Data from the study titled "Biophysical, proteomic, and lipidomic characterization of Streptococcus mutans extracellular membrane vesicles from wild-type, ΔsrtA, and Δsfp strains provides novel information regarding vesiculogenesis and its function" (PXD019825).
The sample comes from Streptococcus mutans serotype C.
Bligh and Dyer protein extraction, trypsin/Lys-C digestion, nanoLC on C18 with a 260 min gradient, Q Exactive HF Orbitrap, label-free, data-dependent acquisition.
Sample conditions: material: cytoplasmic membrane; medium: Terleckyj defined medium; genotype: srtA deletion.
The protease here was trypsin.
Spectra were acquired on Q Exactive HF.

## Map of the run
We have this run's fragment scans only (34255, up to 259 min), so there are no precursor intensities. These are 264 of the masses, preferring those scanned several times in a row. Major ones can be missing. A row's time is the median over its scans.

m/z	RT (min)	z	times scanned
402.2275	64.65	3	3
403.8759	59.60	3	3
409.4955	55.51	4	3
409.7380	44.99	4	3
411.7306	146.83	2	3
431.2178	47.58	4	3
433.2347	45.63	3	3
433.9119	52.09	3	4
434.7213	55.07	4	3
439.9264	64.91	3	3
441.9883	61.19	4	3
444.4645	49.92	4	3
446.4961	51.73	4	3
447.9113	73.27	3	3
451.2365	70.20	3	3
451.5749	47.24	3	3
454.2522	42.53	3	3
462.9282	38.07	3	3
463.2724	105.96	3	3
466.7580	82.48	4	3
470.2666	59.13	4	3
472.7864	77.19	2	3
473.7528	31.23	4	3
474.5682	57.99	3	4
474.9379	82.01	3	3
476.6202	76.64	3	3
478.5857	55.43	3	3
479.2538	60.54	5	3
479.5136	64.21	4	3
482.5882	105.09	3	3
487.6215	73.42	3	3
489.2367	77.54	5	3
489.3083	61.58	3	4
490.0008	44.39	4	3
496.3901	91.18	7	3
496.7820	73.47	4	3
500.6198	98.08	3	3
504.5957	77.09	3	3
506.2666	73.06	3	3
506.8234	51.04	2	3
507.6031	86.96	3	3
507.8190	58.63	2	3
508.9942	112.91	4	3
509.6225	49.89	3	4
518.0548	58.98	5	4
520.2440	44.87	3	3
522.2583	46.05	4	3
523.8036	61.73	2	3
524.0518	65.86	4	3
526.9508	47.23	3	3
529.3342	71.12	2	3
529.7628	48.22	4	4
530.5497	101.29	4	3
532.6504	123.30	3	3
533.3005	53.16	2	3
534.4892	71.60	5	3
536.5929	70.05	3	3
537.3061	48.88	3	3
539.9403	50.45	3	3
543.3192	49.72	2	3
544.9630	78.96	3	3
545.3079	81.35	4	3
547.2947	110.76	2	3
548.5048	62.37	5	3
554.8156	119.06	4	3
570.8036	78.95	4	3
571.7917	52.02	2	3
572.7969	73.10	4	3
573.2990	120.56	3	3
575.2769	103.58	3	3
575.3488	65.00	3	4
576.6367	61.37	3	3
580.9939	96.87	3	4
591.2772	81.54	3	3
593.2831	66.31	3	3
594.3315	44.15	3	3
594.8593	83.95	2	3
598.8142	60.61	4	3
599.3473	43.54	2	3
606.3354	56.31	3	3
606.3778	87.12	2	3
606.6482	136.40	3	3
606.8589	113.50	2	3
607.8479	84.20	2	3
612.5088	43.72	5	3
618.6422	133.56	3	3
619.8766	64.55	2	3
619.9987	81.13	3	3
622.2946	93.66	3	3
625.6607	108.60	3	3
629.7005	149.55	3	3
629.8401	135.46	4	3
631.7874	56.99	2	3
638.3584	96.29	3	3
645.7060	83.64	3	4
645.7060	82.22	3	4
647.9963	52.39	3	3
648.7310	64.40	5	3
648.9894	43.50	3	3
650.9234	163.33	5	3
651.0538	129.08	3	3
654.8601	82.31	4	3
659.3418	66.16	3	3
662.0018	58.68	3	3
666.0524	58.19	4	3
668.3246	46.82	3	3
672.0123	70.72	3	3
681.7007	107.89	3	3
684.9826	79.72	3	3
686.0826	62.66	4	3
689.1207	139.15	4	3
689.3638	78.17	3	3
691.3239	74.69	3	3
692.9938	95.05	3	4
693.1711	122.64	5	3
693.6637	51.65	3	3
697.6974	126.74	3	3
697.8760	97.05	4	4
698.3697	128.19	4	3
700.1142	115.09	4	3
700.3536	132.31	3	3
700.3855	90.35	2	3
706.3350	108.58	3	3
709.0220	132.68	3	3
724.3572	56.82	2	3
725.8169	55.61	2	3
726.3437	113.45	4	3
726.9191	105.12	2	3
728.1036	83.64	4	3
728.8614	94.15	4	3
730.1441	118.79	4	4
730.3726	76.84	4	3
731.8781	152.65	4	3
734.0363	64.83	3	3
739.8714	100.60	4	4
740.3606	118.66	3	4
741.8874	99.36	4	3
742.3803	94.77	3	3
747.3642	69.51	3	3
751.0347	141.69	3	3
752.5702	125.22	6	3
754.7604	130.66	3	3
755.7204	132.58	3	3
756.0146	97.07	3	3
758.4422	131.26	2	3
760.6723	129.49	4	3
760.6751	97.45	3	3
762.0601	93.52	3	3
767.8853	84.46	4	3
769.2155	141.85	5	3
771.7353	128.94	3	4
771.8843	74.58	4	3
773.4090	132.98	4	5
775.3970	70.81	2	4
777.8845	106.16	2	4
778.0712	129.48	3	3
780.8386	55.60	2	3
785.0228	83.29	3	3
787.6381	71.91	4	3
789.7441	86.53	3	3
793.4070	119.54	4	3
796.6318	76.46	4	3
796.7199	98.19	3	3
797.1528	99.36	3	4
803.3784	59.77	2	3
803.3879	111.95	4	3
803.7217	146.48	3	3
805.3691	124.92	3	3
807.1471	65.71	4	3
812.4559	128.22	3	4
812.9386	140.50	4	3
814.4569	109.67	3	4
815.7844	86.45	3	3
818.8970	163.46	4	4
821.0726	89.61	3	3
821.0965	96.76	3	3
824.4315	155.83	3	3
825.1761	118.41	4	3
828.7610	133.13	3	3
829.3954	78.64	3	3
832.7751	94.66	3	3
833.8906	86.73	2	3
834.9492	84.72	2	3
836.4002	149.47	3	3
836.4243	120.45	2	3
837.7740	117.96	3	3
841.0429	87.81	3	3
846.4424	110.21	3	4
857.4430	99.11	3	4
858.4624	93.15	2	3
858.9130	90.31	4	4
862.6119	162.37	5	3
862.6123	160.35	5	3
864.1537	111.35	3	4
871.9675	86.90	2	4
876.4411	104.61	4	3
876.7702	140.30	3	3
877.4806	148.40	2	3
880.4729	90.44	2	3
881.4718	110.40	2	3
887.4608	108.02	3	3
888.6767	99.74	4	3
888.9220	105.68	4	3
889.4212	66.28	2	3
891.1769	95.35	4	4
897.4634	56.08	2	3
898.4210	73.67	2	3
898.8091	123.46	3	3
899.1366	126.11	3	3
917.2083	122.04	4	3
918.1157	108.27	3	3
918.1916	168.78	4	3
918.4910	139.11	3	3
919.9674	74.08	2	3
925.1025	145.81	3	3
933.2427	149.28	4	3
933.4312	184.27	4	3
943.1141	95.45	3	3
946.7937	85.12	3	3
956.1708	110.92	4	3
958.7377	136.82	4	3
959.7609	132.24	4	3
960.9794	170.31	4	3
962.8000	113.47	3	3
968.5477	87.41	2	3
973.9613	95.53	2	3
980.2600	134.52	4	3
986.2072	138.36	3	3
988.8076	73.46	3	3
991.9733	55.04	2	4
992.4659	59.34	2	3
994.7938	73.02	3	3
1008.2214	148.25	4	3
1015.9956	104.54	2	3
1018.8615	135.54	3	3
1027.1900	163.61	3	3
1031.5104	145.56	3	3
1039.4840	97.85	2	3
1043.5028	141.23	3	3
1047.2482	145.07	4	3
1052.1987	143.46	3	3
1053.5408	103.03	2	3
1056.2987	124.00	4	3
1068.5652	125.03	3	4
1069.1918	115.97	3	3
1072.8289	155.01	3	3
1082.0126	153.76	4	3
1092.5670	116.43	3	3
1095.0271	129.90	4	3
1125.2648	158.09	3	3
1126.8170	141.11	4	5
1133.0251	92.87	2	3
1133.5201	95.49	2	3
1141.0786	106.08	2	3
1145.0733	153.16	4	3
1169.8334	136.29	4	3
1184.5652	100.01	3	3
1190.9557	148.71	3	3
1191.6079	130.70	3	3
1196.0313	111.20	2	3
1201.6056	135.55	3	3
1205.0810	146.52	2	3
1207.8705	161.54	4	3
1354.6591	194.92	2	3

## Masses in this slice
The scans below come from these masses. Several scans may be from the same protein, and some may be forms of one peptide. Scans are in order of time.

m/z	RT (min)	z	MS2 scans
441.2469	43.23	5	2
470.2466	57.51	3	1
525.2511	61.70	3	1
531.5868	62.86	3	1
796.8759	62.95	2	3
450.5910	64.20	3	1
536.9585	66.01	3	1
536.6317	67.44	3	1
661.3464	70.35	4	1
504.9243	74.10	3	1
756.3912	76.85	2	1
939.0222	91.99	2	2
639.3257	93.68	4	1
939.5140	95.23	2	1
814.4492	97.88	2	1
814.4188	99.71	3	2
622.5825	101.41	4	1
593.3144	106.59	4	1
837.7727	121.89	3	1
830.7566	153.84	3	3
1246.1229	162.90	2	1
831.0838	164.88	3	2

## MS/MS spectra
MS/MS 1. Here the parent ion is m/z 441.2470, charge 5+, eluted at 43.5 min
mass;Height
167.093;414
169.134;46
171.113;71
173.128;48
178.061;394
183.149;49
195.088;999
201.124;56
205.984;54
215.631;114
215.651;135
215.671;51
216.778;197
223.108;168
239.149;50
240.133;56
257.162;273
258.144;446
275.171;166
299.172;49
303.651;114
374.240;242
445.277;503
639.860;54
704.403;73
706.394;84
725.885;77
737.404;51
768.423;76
Proposed peptides:
#1 GHPVKLEHIDKFADGIAVQK 0.60
From: L-threonine dehydratase (ilvA, A0AAX1K1M0), if the peptide is right
Ions assigned:
* 275.171 = y_2
* 374.240 = y_3
* 445.277 = y_4
* 195.088 = b_2
* 257.162 = y_2-H2O
* 258.144 = y_2-NH3
* 167.093 = a_2
* 171.113 = internal GI
* 299.172 = internal AVQ

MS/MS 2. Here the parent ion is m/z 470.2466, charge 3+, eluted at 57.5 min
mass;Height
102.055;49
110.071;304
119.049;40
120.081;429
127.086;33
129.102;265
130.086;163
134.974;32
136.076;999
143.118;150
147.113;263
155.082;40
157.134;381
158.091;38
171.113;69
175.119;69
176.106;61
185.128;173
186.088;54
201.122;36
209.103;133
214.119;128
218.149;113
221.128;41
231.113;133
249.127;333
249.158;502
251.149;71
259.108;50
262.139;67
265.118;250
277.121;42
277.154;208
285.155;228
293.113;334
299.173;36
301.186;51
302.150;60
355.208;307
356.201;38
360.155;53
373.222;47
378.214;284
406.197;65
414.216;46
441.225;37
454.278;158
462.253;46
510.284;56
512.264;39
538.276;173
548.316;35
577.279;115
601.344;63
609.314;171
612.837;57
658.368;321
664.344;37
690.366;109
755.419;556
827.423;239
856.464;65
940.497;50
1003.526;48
Proposed peptides:
#1 IYEFTPGFVHAK 0.99
From: Uncharacterized protein SMU_988 (SMU_988, P34001)
Ions assigned:
* 147.113 = y_1
* 218.149 = y_2
* 355.208 = y_3
* 454.278 = y_4
* 601.344 = y_5
* 658.368 = y_6
* 755.419 = y_7
* 378.214 = y_7^2
* 856.464 = y_8
* 1003.526 = y_9
* 277.154 = b_2
* 406.197 = b_3
* 129.102 = y_1-H2O
* 130.086 = y_1-NH3
* 201.122 = y_2-NH3
* 249.158 = a_2
* 127.086 = internal PG-CO
* 155.082 = internal PG
* 209.103 = internal HA
* 265.118 = internal YE-CO
* 293.113 = internal YE
* 302.150 = internal PGF
* 441.225 = internal GFVH
* 538.276 = internal PGFVH
* 609.314 = internal PGFVHA
* 102.055 = E immonium
* 110.071 = H immonium
* 120.081 = F immonium
* 136.076 = Y immonium
Apparently also in the isolation window: LAVNAIHLDVTDK, charge 3, m/z 470.26; its peaks: b_2 185.128, y_2 262.139, y_4 462.253, y_5 577.279, y_6 690.366, y_7 827.423

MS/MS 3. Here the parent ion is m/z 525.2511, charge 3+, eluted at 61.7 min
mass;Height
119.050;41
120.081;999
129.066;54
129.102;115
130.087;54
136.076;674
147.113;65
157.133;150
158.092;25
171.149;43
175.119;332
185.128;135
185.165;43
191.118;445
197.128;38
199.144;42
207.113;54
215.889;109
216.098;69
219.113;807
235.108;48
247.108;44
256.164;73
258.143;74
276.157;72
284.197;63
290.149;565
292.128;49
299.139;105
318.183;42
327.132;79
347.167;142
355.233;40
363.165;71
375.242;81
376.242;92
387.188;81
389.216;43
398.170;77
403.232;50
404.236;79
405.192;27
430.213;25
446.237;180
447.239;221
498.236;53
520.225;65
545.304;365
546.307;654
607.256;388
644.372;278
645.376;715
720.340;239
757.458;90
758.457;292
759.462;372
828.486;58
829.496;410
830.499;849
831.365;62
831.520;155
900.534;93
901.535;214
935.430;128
Proposed peptides:
#1 GAYYAISQLSDEEK 0.99
From: L-threonine dehydratase (ilvA, A0AAX1K1M0)
Ions assigned:
* 147.113 = y_1
* 276.157 = y_2
* 405.192 = y_3
* 520.225 = y_4
* 607.256 = y_5
* 720.340 = y_6
* 935.430 = y_8
* 129.066 = b_2
* 292.128 = b_3
* 129.102 = y_1-H2O
* 130.087 = y_1-NH3
* 258.143 = y_2-H2O
* 387.188 = y_3-H2O
* 831.365 = y_7-NH3
* 136.076 = Y immonium
Apparently also in the isolation window: FAALVVVGDR, charge 2, m/z 523.80; its peaks: y_1 175.119, b_2 219.113, b_3 290.149, y_3 347.167, b_4 403.232, y_4 446.237, y_5 545.304, y_6 644.372, b_8 757.458

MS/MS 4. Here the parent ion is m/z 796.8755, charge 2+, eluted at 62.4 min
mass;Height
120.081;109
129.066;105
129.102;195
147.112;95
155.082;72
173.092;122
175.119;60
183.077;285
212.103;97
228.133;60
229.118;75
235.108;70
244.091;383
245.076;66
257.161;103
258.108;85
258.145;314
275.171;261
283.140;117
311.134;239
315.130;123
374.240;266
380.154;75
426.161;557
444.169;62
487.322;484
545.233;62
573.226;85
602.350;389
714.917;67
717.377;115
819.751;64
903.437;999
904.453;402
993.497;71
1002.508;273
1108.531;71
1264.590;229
Proposed peptides:
#1 EAGADFVGEDDLVQK 0.99
From: Large ribosomal subunit protein uL1 (rplA, Q8DSY0)
Ions assigned:
* 147.112 = y_1
* 275.171 = y_2
* 374.240 = y_3
* 487.322 = y_4
* 602.350 = y_5
* 717.377 = y_6
* 903.437 = y_8
* 1002.508 = y_9
* 1264.590 = y_11
* 258.108 = b_3
* 444.169 = b_5
* 129.102 = y_1-H2O
* 257.161 = y_2-H2O
* 258.145 = y_2-NH3
* 183.077 = b_2-H2O
* 311.134 = b_4-H2O
* 426.161 = b_5-H2O
* 573.226 = b_6-H2O
* 173.092 = a_2
* 129.066 = internal AG
* 228.133 = internal VQ
* 229.118 = internal DL
* 244.091 = internal GAD
* 245.076 = internal ED
* 315.130 = internal AGAD
* 120.081 = F immonium

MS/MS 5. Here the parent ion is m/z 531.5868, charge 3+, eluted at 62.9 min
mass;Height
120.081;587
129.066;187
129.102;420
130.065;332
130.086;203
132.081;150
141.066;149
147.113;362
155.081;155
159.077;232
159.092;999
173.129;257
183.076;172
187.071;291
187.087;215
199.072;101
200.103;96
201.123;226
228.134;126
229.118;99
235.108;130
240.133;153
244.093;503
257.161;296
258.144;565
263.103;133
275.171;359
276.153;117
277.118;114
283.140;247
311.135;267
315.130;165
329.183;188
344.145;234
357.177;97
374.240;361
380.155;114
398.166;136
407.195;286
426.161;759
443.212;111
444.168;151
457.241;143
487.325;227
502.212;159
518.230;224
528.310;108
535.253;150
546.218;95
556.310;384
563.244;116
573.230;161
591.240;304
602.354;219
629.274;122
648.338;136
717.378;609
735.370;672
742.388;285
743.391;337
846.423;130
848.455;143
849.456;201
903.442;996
The same neutral mass as scan 4, in a different charge state and at about the same time. Recurring here: scan 4's b_5, y_1, y_2, y_3, y_4, y_5, y_6 and y_8.
Proposed peptides:
#1 EAGADFVGEDDLVQK 0.99
From: Large ribosomal subunit protein uL1 (rplA, Q8DSY0)
Ions assigned:
* 147.113 = y_1
* 275.171 = y_2
* 374.240 = y_3
* 487.325 = y_4
* 602.354 = y_5
* 717.378 = y_6
* 846.423 = y_7
* 903.442 = y_8
* 444.168 = b_5
* 591.240 = b_6
* 129.102 = y_1-H2O
* 130.086 = y_1-NH3
* 257.161 = y_2-H2O
* 258.144 = y_2-NH3
* 183.076 = b_2-H2O
* 311.135 = b_4-H2O
* 426.161 = b_5-H2O
* 573.230 = b_6-H2O
* 563.244 = a_6
* 200.103 = internal AGA
* 244.093 = internal GAD
* 315.130 = internal AGAD
* 344.145 = internal DDL
* 443.212 = internal DDLV
* 120.081 = F immonium
Apparently also in the isolation window: KAQEVWLSLQMEK, charge 3, m/z 530.62; its peaks: y_2 276.153, y_3 407.195, b_4 457.241, y_4 535.253, b_5 556.310, y_5 648.338, y_6 735.370, b_6 742.388, y_7 848.455

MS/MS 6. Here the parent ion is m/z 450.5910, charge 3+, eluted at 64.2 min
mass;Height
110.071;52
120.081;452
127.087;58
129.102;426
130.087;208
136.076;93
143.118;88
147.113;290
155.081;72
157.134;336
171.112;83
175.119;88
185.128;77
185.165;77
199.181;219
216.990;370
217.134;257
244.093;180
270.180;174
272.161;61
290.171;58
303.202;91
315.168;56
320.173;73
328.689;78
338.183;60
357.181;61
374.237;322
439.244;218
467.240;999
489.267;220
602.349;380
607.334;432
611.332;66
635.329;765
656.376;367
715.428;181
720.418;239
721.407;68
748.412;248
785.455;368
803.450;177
Proposed peptides:
#1 RYFPALLDAGVK 0.99
From: Uncharacterized protein SMU_988 (SMU_988, P34001)
Ions assigned:
* 147.113 = y_1
* 303.202 = y_3
* 374.237 = y_4
* 489.267 = y_5
* 602.349 = y_6
* 715.428 = y_7
* 320.173 = b_2
* 467.240 = b_3
* 635.329 = b_5
* 748.412 = b_6
* 129.102 = y_1-H2O
* 130.087 = y_1-NH3
* 439.244 = a_3
* 607.334 = a_5
* 720.418 = a_6
* 157.134 = internal AL-CO
* 185.128 = internal AL
* 244.093 = internal DAG
* 120.081 = F immonium
* 136.076 = Y immonium

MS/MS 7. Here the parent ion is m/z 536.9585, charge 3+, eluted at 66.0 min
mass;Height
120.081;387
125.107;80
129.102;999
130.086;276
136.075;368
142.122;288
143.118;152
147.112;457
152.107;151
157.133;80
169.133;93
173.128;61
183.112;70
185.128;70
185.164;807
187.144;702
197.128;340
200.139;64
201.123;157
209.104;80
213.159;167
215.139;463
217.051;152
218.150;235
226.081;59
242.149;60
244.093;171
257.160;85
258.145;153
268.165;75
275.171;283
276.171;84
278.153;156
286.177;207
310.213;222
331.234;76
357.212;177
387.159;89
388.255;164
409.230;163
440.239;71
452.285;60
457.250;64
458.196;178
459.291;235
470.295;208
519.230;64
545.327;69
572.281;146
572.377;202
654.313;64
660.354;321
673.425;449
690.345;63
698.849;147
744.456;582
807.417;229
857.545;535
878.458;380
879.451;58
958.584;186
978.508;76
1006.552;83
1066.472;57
Proposed peptides:
#1 LVENFKAFN[Deamidated]DVIAK 0.99
From: Large ribosomal subunit protein uL1 (rplA, Q8DSY0)
Ions assigned:
* 147.112 = y_1
* 218.150 = y_2
* 331.234 = y_3
* 545.327 = y_5
* 660.354 = y_6
* 807.417 = y_7
* 878.458 = y_8
* 1006.552 = y_9
* 698.849 = y_12^2
* 213.159 = b_2
* 129.102 = y_1-H2O
* 130.086 = y_1-NH3
* 200.139 = y_2-H2O
* 201.123 = y_2-NH3
* 690.345 = y_12-NH3^2
* 185.164 = a_2
* 120.081 = F immonium

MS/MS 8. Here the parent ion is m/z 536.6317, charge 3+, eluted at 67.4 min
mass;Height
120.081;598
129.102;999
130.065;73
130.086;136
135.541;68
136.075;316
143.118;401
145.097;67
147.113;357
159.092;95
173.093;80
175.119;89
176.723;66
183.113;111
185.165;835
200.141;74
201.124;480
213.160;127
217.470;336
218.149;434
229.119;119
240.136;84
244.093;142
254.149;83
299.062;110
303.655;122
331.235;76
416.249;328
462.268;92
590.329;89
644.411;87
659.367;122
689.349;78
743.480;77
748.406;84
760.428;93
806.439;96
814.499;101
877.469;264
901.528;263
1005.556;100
Compared with scan 7, this peptide measures about 0.98 Da lighter. Shared peaks include scan 7's b_2, y_1, y_2 and y_3. Moved by the same mass: that scan's y_6 to 659.367, y_7 to 806.439, y_8 to 877.469, y_9 to 1005.556.
Proposed peptides:
#1 LVENFKAFNDVIAK 0.99
From: Large ribosomal subunit protein uL1 (rplA, Q8DSY0)
Ions assigned:
* 147.113 = y_1
* 218.149 = y_2
* 331.235 = y_3
* 659.367 = y_6
* 806.439 = y_7
* 877.469 = y_8
* 1005.556 = y_9
* 213.160 = b_2
* 129.102 = y_1-H2O
* 130.086 = y_1-NH3
* 200.141 = y_2-H2O
* 201.124 = y_2-NH3
* 689.349 = y_12-H2O^2
* 185.165 = a_2
* 229.119 = internal VE
* 244.093 = internal EN
* 120.081 = F immonium

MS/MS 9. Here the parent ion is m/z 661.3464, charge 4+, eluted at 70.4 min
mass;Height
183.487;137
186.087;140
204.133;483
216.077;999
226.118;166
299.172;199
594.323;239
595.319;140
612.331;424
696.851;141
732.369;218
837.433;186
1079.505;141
Proposed peptides:
#1 QGIIAEPAGAASIAALEEM[Oxidation]KDDIKGK 0.90
From: L-threonine dehydratase (ilvA, A0AAX1K1M0)
Ions assigned:
* 204.133 = y_2
* 696.851 = y_12^2
* 732.369 = y_13^2
* 186.087 = b_2
* 299.172 = b_3
* 612.331 = b_6
* 837.433 = b_9
* 594.323 = b_6-H2O
* 226.118 = internal PAG

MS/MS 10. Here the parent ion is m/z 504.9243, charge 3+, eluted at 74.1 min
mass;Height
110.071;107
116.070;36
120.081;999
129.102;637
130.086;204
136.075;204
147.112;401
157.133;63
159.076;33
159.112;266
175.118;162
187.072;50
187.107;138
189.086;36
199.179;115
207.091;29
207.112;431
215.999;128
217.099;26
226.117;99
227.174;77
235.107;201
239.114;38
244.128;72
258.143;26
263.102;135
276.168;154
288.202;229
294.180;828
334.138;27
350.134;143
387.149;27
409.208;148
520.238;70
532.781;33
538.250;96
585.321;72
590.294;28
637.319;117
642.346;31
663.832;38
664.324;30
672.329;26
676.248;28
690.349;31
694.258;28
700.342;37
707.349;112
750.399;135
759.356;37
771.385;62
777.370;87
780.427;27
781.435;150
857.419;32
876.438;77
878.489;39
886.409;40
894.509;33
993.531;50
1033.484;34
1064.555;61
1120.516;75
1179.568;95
Proposed peptides:
#1 VSFDADKLVEN[Deamidated]FK 0.99
From: Large ribosomal subunit protein uL1 (rplA, Q8DSY0)
Ions assigned:
* 147.112 = y_1
* 294.180 = y_2
* 409.208 = y_3
* 538.250 = y_4
* 637.319 = y_5
* 750.399 = y_6
* 878.489 = y_7
* 993.531 = y_8
* 1064.555 = y_9
* 532.781 = y_9^2
* 1179.568 = y_10
* 590.294 = y_10^2
* 663.832 = y_11^2
* 707.349 = y_12^2
* 187.107 = b_2
* 520.238 = b_5
* 876.438 = b_8
* 129.102 = y_1-H2O
* 130.086 = y_1-NH3
* 276.168 = y_2-H2O
* 159.112 = a_2
* 159.076 = internal DA-CO
* 187.072 = internal DA
* 207.112 = internal SF-CO
* 235.107 = internal SF
* 244.128 = internal DK
* 263.102 = internal FD
* 334.138 = internal FDA
* 350.134 = internal SFD
* 120.081 = F immonium

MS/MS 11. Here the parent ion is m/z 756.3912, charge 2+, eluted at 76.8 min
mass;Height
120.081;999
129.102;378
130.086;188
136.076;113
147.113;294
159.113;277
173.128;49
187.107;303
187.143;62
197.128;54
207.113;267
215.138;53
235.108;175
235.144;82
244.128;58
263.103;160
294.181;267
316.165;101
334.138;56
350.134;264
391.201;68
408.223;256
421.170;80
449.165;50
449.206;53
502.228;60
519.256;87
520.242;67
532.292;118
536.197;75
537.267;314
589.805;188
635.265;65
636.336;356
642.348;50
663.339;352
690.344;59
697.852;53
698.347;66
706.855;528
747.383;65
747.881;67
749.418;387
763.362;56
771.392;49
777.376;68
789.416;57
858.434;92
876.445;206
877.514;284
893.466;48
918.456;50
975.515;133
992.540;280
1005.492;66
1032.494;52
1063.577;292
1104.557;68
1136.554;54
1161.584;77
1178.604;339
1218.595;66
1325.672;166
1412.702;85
Relative to scan 10, the neutral mass is about 0.98 Da lighter. The peaks in common include that scan's b_2, b_5, b_8, y_1 and y_2. Moved by the same mass: scan 10's y_3 to 408.223, y_4 to 537.267, y_5 to 636.336, y_6 to 749.418, y_7 to 877.514.
Proposed peptides:
#1 VSFDADKLVENFK 0.99
From: Large ribosomal subunit protein uL1 (rplA, Q8DSY0)
Ions assigned:
* 147.113 = y_1
* 294.181 = y_2
* 408.223 = y_3
* 537.267 = y_4
* 636.336 = y_5
* 749.418 = y_6
* 877.514 = y_7
* 992.540 = y_8
* 1063.577 = y_9
* 532.292 = y_9^2
* 1178.604 = y_10
* 589.805 = y_10^2
* 1325.672 = y_11
* 663.339 = y_11^2
* 1412.702 = y_12
* 706.855 = y_12^2
* 187.107 = b_2
* 449.206 = b_4
* 520.242 = b_5
* 635.265 = b_6
* 763.362 = b_7
* 876.445 = b_8
* 975.515 = b_9
* 1104.557 = b_10
* 1218.595 = b_11
* 129.102 = y_1-H2O
* 130.086 = y_1-NH3
* 391.201 = y_3-NH3
* 519.256 = y_4-H2O
* 1161.584 = y_10-NH3
* 697.852 = y_12-H2O^2
* 698.347 = y_12-NH3^2
* 316.165 = b_3-H2O
* 502.228 = b_5-H2O
* 858.434 = b_8-H2O
* 159.113 = a_2
* 747.383 = precursor-H2O^2
* 747.881 = precursor-NH3^2
* 207.113 = internal SF-CO
* 235.108 = internal SF
* 244.128 = internal DK
* 263.103 = internal FD
* 334.138 = internal FDA
* 350.134 = internal SFD
* 421.170 = internal SFDA
* 449.165 = internal FDAD
* 120.081 = F immonium

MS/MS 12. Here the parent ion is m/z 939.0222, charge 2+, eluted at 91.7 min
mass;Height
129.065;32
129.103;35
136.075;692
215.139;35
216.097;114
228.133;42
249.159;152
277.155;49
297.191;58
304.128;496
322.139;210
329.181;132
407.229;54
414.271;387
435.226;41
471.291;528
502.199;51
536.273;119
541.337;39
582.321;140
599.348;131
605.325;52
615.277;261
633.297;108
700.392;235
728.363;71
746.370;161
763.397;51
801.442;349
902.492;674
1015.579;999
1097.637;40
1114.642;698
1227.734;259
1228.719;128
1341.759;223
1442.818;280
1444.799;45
Proposed peptides:
#1 GTYITNLVLTTTQGPGIK 0.99
From: Large ribosomal subunit protein uL1 (rplA, Q8DSY0)
Ions assigned:
* 414.271 = y_4
* 471.291 = y_5
* 599.348 = y_6
* 700.392 = y_7
* 801.442 = y_8
* 902.492 = y_9
* 1015.579 = y_10
* 1114.642 = y_11
* 1227.734 = y_12
* 1341.759 = y_13
* 1442.818 = y_14
* 322.139 = b_3
* 435.226 = b_4
* 536.273 = b_5
* 763.397 = b_7
* 129.103 = y_1-H2O
* 582.321 = y_6-NH3
* 304.128 = b_3-H2O
* 746.370 = b_7-NH3
* 407.229 = a_4
* 215.139 = internal IT
* 216.097 = internal TN
* 228.133 = internal NL
* 249.159 = internal YI-CO
* 277.155 = internal YI
* 329.181 = internal ITN
* 136.075 = Y immonium

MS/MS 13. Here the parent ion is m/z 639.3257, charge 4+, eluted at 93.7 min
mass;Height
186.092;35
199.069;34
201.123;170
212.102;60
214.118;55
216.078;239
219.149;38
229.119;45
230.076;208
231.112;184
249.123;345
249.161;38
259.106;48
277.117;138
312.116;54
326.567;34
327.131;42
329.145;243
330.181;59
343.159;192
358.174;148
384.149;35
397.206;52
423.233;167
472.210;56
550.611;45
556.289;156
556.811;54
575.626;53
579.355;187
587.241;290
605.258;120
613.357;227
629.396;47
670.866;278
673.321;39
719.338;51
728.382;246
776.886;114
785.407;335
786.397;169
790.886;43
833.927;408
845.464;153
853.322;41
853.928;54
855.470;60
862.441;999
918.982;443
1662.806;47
Proposed peptides:
#1 EFVNDILGPNDDITRFEYIKR 0.90
From: L-threonine dehydratase (ilvA, A0AAX1K1M0)
Ions assigned:
* 579.355 = y_4
* 855.470 = y_6
* 556.811 = y_8^2
* 613.357 = y_9^2
* 670.866 = y_10^2
* 728.382 = y_11^2
* 785.407 = y_12^2
* 833.927 = y_13^2
* 556.289 = y_13^3
* 862.441 = y_14^2
* 918.982 = y_15^2
* 277.117 = b_2
* 605.258 = b_5
* 776.886 = y_12-NH3^2
* 853.928 = y_14-NH3^2
* 259.106 = b_2-H2O
* 358.174 = b_3-H2O
* 472.210 = b_4-H2O
* 587.241 = b_5-H2O
* 249.123 = a_2
* 201.123 = internal DI-CO
* 212.102 = internal PN
* 214.118 = internal VN
* 229.119 = internal DI
* 230.076 = internal ND
* 327.131 = internal PND
* 329.145 = internal VND
* 343.159 = internal NDI
* 384.149 = internal GPND

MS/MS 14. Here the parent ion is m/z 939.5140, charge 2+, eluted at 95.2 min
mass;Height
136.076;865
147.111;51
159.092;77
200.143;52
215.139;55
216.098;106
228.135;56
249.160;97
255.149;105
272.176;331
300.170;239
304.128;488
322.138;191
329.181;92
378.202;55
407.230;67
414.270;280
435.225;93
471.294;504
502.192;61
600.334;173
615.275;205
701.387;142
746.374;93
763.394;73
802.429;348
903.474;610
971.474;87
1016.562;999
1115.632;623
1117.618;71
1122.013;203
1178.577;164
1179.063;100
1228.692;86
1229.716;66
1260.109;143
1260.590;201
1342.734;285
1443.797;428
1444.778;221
Compared with scan 12, the neutral mass is about 0.98 Da heavier. The peaks in common include scan 12's b_3, b_4, b_7, y_4 and y_5. Moved by the same mass: that scan's y_6 to 600.334, y_7 to 701.387, y_8 to 802.429, y_9 to 903.474, y_10 to 1016.562.
Proposed peptides:
#1 GTYITNLVLTTTQ[Deamidated]GPGIK 0.99
From: Large ribosomal subunit protein uL1 (rplA, Q8DSY0)
Ions assigned:
* 147.111 = y_1
* 414.270 = y_4
* 471.294 = y_5
* 600.334 = y_6
* 701.387 = y_7
* 802.429 = y_8
* 903.474 = y_9
* 1016.562 = y_10
* 1115.632 = y_11
* 1228.692 = y_12
* 1342.734 = y_13
* 1443.797 = y_14
* 322.138 = b_3
* 435.225 = b_4
* 763.394 = b_7
* 304.128 = b_3-H2O
* 746.374 = b_7-NH3
* 407.230 = a_4
* 215.139 = internal IT
* 216.098 = internal TN
* 228.135 = internal NL
* 329.181 = internal ITN
* 378.202 = internal TYI
* 136.076 = Y immonium

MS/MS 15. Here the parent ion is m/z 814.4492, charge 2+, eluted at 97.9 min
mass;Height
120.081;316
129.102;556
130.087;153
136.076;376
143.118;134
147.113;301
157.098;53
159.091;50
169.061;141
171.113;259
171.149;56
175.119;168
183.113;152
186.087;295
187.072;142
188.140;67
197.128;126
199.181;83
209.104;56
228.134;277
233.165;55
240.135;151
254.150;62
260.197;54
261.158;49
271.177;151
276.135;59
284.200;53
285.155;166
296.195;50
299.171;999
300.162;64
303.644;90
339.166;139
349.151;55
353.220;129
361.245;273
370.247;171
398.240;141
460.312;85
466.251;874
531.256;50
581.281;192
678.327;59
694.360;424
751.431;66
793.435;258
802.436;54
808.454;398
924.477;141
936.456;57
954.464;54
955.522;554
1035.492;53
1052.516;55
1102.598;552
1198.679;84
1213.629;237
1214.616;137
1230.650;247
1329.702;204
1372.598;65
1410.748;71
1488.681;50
Proposed peptides:
#1 IGQVQFFGGSFVTIK 0.99
From: L-threonine dehydratase (ilvA, A0AAX1K1M0)
Ions assigned:
* 147.113 = y_1
* 260.197 = y_2
* 361.245 = y_3
* 460.312 = y_4
* 751.431 = y_7
* 808.454 = y_8
* 955.522 = y_9
* 1102.598 = y_10
* 1230.650 = y_11
* 171.113 = b_2
* 299.171 = b_3
* 398.240 = b_4
* 129.102 = y_1-H2O
* 130.087 = y_1-NH3
* 1213.629 = y_11-NH3
* 143.118 = a_2
* 271.177 = a_3
* 370.247 = a_4
* 186.087 = internal GQ
* 228.134 = internal QV
* 276.135 = internal QF
* 285.155 = internal GQV
* 349.151 = internal FGGS
* 120.081 = F immonium

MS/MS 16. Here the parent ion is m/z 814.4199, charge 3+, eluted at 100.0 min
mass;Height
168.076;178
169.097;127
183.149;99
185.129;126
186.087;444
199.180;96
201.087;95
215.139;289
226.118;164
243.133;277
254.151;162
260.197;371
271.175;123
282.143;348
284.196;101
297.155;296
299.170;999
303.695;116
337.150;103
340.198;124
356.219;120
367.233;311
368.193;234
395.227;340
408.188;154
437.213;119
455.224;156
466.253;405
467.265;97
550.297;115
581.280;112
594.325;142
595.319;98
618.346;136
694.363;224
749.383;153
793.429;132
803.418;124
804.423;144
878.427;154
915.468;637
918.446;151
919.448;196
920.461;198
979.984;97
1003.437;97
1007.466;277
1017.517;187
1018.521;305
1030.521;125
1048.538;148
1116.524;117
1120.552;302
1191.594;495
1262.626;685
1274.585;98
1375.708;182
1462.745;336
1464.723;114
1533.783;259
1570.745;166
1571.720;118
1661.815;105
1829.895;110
Proposed peptides:
#1 QGIIAEPAGAASIAALEEMKDDIK 0.90
From: L-threonine dehydratase (ilvA, A0AAX1K1M0)
Ions assigned:
* 260.197 = y_2
* 618.346 = y_5
* 749.383 = y_6
* 878.427 = y_7
* 1007.466 = y_8
* 1120.552 = y_9
* 1191.594 = y_10
* 1262.626 = y_11
* 1375.708 = y_12
* 1462.745 = y_13
* 1533.783 = y_14
* 915.468 = y_18^2
* 979.984 = y_19^2
* 186.087 = b_2
* 299.170 = b_3
* 168.076 = b_2-H2O
* 282.143 = b_3-NH3
* 395.227 = b_4-NH3
* 594.325 = b_6-H2O
* 1048.538 = b_12-H2O
* 271.175 = a_3
* 169.097 = internal PA
* 185.129 = internal IA
* 201.087 = internal AE
* 215.139 = internal LE-CO
* 226.118 = internal PAG
* 243.133 = internal LE
* 284.196 = internal GII
* 297.155 = internal PAGA
* 368.193 = internal PAGAA
* 455.224 = internal PAGAAS

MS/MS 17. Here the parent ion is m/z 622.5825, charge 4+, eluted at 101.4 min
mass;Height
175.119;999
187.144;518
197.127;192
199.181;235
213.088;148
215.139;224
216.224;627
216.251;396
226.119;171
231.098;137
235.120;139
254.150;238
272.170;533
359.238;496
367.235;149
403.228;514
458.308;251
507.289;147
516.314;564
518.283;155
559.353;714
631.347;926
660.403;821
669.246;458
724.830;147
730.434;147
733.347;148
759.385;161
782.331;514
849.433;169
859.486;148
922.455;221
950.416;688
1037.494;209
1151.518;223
Proposed peptides:
#1 GTGPVLIGITLADKNDYQDLIDR 0.90
From: L-threonine dehydratase (ilvA, A0AAX1K1M0)
Ions assigned:
* 175.119 = y_1
* 403.228 = y_3
* 516.314 = y_4
* 631.347 = y_5
* 759.385 = y_6
* 922.455 = y_7
* 1037.494 = y_8
* 1151.518 = y_9
* 733.347 = y_12^2
* 724.830 = y_12-NH3^2
* 507.289 = b_6-H2O
* 254.150 = internal GPV
* 367.235 = internal GPVL
Apparently also in the isolation window: SKPHVNIGTIGHVDHGKTTLTAAITTVLAR, charge 5, m/z 622.55; its peaks: y_3 359.238, y_4 458.308, y_5 559.353, y_6 660.403

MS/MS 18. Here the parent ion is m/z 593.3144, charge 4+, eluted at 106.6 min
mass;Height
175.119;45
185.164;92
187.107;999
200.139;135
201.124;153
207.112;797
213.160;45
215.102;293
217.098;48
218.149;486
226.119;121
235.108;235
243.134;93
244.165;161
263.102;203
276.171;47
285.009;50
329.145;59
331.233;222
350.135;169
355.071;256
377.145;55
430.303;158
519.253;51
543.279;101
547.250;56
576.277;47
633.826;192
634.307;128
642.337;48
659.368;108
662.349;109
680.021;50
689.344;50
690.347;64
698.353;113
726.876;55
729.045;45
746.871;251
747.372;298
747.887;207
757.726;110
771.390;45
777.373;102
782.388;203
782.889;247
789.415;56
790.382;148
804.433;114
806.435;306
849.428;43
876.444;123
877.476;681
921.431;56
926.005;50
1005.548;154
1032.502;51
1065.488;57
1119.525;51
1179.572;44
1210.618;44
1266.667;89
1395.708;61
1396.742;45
Against scan 8, the neutral mass is about 762.36 Da heavier. Recurring here: that scan's y_2, y_3, y_6, y_7, y_8 and y_9.
Proposed peptides:
#1 VSFDADKLVENFKAFNDVIAK 0.99
From: Large ribosomal subunit protein uL1 (rplA, Q8DSY0)
Ions assigned:
* 218.149 = y_2
* 331.233 = y_3
* 430.303 = y_4
* 659.368 = y_6
* 806.435 = y_7
* 877.476 = y_8
* 1005.548 = y_9
* 1266.667 = y_11
* 1395.708 = y_12
* 698.353 = y_12^2
* 747.887 = y_13^2
* 804.433 = y_14^2
* 926.005 = y_16^2
* 757.726 = y_20^3
* 187.107 = b_2
* 876.444 = b_8
* 747.372 = b_13^2
* 782.889 = b_14^2
* 200.139 = y_2-H2O
* 201.124 = y_2-NH3
* 642.337 = y_6-NH3
* 789.415 = y_7-NH3
* 689.344 = y_12-H2O^2
* 185.164 = internal LV-CO
* 207.112 = internal SF-CO
* 213.160 = internal LV
* 215.102 = internal DV
* 217.098 = internal SF-H2O
* 235.108 = internal SF
* 263.102 = internal FD
* 276.171 = internal FK
* 329.145 = internal NDV
* 350.135 = internal SFD
* 377.145 = internal FND
* 519.253 = internal ENFK

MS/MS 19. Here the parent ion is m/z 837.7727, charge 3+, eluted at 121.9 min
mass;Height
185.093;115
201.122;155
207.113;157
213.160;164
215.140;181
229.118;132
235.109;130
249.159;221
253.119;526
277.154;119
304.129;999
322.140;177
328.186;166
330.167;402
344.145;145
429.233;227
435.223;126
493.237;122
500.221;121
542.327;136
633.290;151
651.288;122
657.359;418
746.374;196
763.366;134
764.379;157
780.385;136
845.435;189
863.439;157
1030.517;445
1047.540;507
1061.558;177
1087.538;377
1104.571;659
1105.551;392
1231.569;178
Compared with scan 14, the neutral mass is about 633.28 Da heavier. Shared peaks include that scan's b_3 and b_4. Shifted by that mass: scan 14's y_1 to 780.385 (y_7 here), y_4 to 1047.540 (y_10 here), y_5 to 1104.571 (y_11 here).
Proposed peptides:
#1 GTYITN[Deamidated]LVLTTTQGPGIKVDANSF 0.90
From: Large ribosomal subunit protein uL1 (rplA, Q8DSY0)
Ions assigned:
* 253.119 = y_2
* 780.385 = y_7
* 1047.540 = y_10
* 1104.571 = y_11
* 322.140 = b_3
* 435.223 = b_4
* 651.288 = b_6
* 764.379 = b_7
* 863.439 = b_8
* 235.109 = y_2-H2O
* 763.366 = y_7-NH3
* 1030.517 = y_10-NH3
* 1087.538 = y_11-NH3
* 304.129 = b_3-H2O
* 633.290 = b_6-H2O
* 746.374 = b_7-H2O
* 845.435 = b_8-H2O
* 201.122 = internal N[Deamidated]L-CO
* 213.160 = internal LV
* 215.140 = internal IT
* 229.118 = internal N[Deamidated]L
* 249.159 = internal YI-CO
* 277.154 = internal YI
* 328.186 = internal N[Deamidated]LV
* 330.167 = internal ITN[Deamidated]
* 429.233 = internal TN[Deamidated]LV

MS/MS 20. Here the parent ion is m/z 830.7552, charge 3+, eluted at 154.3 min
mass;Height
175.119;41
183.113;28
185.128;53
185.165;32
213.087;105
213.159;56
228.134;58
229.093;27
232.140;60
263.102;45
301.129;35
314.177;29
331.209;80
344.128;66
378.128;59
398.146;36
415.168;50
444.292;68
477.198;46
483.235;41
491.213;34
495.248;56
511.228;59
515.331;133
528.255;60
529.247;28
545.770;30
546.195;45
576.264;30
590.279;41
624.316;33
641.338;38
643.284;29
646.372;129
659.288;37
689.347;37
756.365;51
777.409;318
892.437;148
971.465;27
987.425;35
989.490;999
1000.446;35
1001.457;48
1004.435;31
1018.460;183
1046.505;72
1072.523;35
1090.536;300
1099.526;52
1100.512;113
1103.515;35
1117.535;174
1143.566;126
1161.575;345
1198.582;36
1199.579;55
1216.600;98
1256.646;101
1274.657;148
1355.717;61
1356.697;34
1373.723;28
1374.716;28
Proposed peptides:
#1 INGGWLDFDVVIATPDMMAIVGR 0.99
From: Large ribosomal subunit protein uL1 (rplA, Q8DSY0)
Ions assigned:
* 175.119 = y_1
* 232.140 = y_2
* 331.209 = y_3
* 444.292 = y_4
* 515.331 = y_5
* 646.372 = y_6
* 777.409 = y_7
* 892.437 = y_8
* 989.490 = y_9
* 495.248 = y_9^2
* 1090.536 = y_10
* 545.770 = y_10^2
* 1161.575 = y_11
* 1274.657 = y_12
* 1373.723 = y_13
* 228.134 = b_2
* 528.255 = b_5
* 641.338 = b_6
* 756.365 = b_7
* 1018.460 = b_9
* 1117.535 = b_10
* 1216.600 = b_11
* 1072.523 = y_10-H2O
* 1143.566 = y_11-H2O
* 1256.646 = y_12-H2O
* 1355.717 = y_13-H2O
* 1356.697 = y_13-NH3
* 511.228 = b_5-NH3
* 624.316 = b_6-NH3
* 1000.446 = b_9-H2O
* 1099.526 = b_10-H2O
* 1100.512 = b_10-NH3
* 1198.582 = b_11-H2O
* 1199.579 = b_11-NH3
* 185.128 = internal IA
* 185.165 = internal VI-CO
* 213.087 = internal PD
* 213.159 = internal VI
* 229.093 = internal NGG
* 263.102 = internal DF
* 301.129 = internal GGW
* 344.128 = internal PDM
* 378.128 = internal DFD
* 477.198 = internal DFDV
* 491.213 = internal LDFD
* 659.288 = internal PDMMAI
* 1374.716 = y_13 13C

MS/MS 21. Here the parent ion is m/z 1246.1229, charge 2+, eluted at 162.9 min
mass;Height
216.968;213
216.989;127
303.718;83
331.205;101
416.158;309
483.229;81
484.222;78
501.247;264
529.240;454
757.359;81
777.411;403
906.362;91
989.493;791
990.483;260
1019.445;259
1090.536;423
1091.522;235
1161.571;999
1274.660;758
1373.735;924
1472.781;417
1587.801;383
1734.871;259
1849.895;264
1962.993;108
Compared with scan 20, this peptide measures about 0.99 Da heavier. The peaks in common include scan 20's y_3, y_7, y_9, y_10, y_11, y_12 and y_13. Moved by the same mass: scan 20's b_5 to 529.240, b_7 to 757.359, b_9 to 1019.445.
Proposed peptides:
#1 IN[Deamidated]GGWLDFDVVIATPDMMAIVGR 0.95
From: Large ribosomal subunit protein uL1 (rplA, Q8DSY0)
Ions assigned:
* 331.205 = y_3
* 777.411 = y_7
* 989.493 = y_9
* 1090.536 = y_10
* 1161.571 = y_11
* 1274.660 = y_12
* 1373.735 = y_13
* 1472.781 = y_14
* 1587.801 = y_15
* 1734.871 = y_16
* 1849.895 = y_17
* 1962.993 = y_18
* 529.240 = b_5
* 757.359 = b_7
* 1019.445 = b_9
* 501.247 = a_5
* 416.158 = internal N[Deamidated]GGW

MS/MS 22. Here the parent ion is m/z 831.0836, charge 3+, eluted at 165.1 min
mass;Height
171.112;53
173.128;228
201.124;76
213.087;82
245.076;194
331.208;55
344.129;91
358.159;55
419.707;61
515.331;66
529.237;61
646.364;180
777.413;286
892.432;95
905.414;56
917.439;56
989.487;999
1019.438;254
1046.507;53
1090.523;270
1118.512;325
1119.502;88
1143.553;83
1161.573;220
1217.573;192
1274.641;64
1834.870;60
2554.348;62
Same neutral mass as scan 21, at another charge, but 2 min later. The peaks in common include that scan's b_5, b_9, y_3, y_7, y_9, y_10, y_11 and y_12.
Proposed peptides:
#1 IN[Deamidated]GGWLDFDVVIATPDMMAIVGR 0.90
From: Large ribosomal subunit protein uL1 (rplA, Q8DSY0)
Ions assigned:
* 331.208 = y_3
* 515.331 = y_5
* 646.364 = y_6
* 777.413 = y_7
* 892.432 = y_8
* 989.487 = y_9
* 1090.523 = y_10
* 1161.573 = y_11
* 1274.641 = y_12
* 529.237 = b_5
* 1019.438 = b_9
* 1118.512 = b_10
* 1217.573 = b_11
* 1143.553 = y_11-H2O
* 201.124 = a_2
* 213.087 = internal PD

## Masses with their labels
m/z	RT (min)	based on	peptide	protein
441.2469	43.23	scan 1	GHPVKLEHIDKFADGIAVQK (uncertain)	ilvA, if the peptide is right
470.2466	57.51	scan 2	IYEFTPGFVHAK	SMU_988
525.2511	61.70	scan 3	GAYYAISQLSDEEK	ilvA
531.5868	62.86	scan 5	EAGADFVGEDDLVQK	rplA
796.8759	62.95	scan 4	EAGADFVGEDDLVQK	rplA
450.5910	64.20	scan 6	RYFPALLDAGVK	SMU_988
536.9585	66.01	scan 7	LVENFKAFN[Deamidated]DVIAK	rplA
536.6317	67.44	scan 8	LVENFKAFNDVIAK	rplA
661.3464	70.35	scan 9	QGIIAEPAGAASIAALEEM[Oxidation]KDDIKGK	ilvA
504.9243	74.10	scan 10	VSFDADKLVEN[Deamidated]FK	rplA
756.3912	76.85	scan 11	VSFDADKLVENFK	rplA
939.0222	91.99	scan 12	GTYITNLVLTTTQGPGIK	rplA
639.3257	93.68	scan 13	EFVNDILGPNDDITRFEYIKR	ilvA
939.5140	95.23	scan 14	GTYITNLVLTTTQ[Deamidated]GPGIK	rplA
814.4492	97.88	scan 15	IGQVQFFGGSFVTIK	ilvA
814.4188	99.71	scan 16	QGIIAEPAGAASIAALEEMKDDIK	ilvA
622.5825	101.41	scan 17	GTGPVLIGITLADKNDYQDLIDR	ilvA
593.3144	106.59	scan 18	VSFDADKLVENFKAFNDVIAK	rplA
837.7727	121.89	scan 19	GTYITN[Deamidated]LVLTTTQGPGIKVDANSF	rplA
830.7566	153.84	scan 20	INGGWLDFDVVIATPDMMAIVGR	rplA
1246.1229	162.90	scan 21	IN[Deamidated]GGWLDFDVVIATPDMMAIVGR	rplA
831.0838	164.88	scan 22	IN[Deamidated]GGWLDFDVVIATPDMMAIVGR	rplA

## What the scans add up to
- Scans 2 and 6: 2 peptides of Uncharacterized protein SMU_988 (SMU_988, P34001). These scans cover residues 358-381 of its 461 residues.
- Scans 3, 9, 13, 15, 16 and 17: 6 peptides of L-threonine dehydratase (ilvA, A0AAX1K1M0). These scans cover residues 54-67, 107-121, 277-302, 348-368 and 372-394 of its 416 residues. Scan 1 may belong here too.
- Scans 4, 5, 7, 8, 10, 11, 12, 14, 18, 19, 20, 21 and 22: 7 peptides of Large ribosomal subunit protein uL1 (rplA, Q8DSY0). These scans cover residues 89-126, 178-198 and 206-229 of its 229 residues.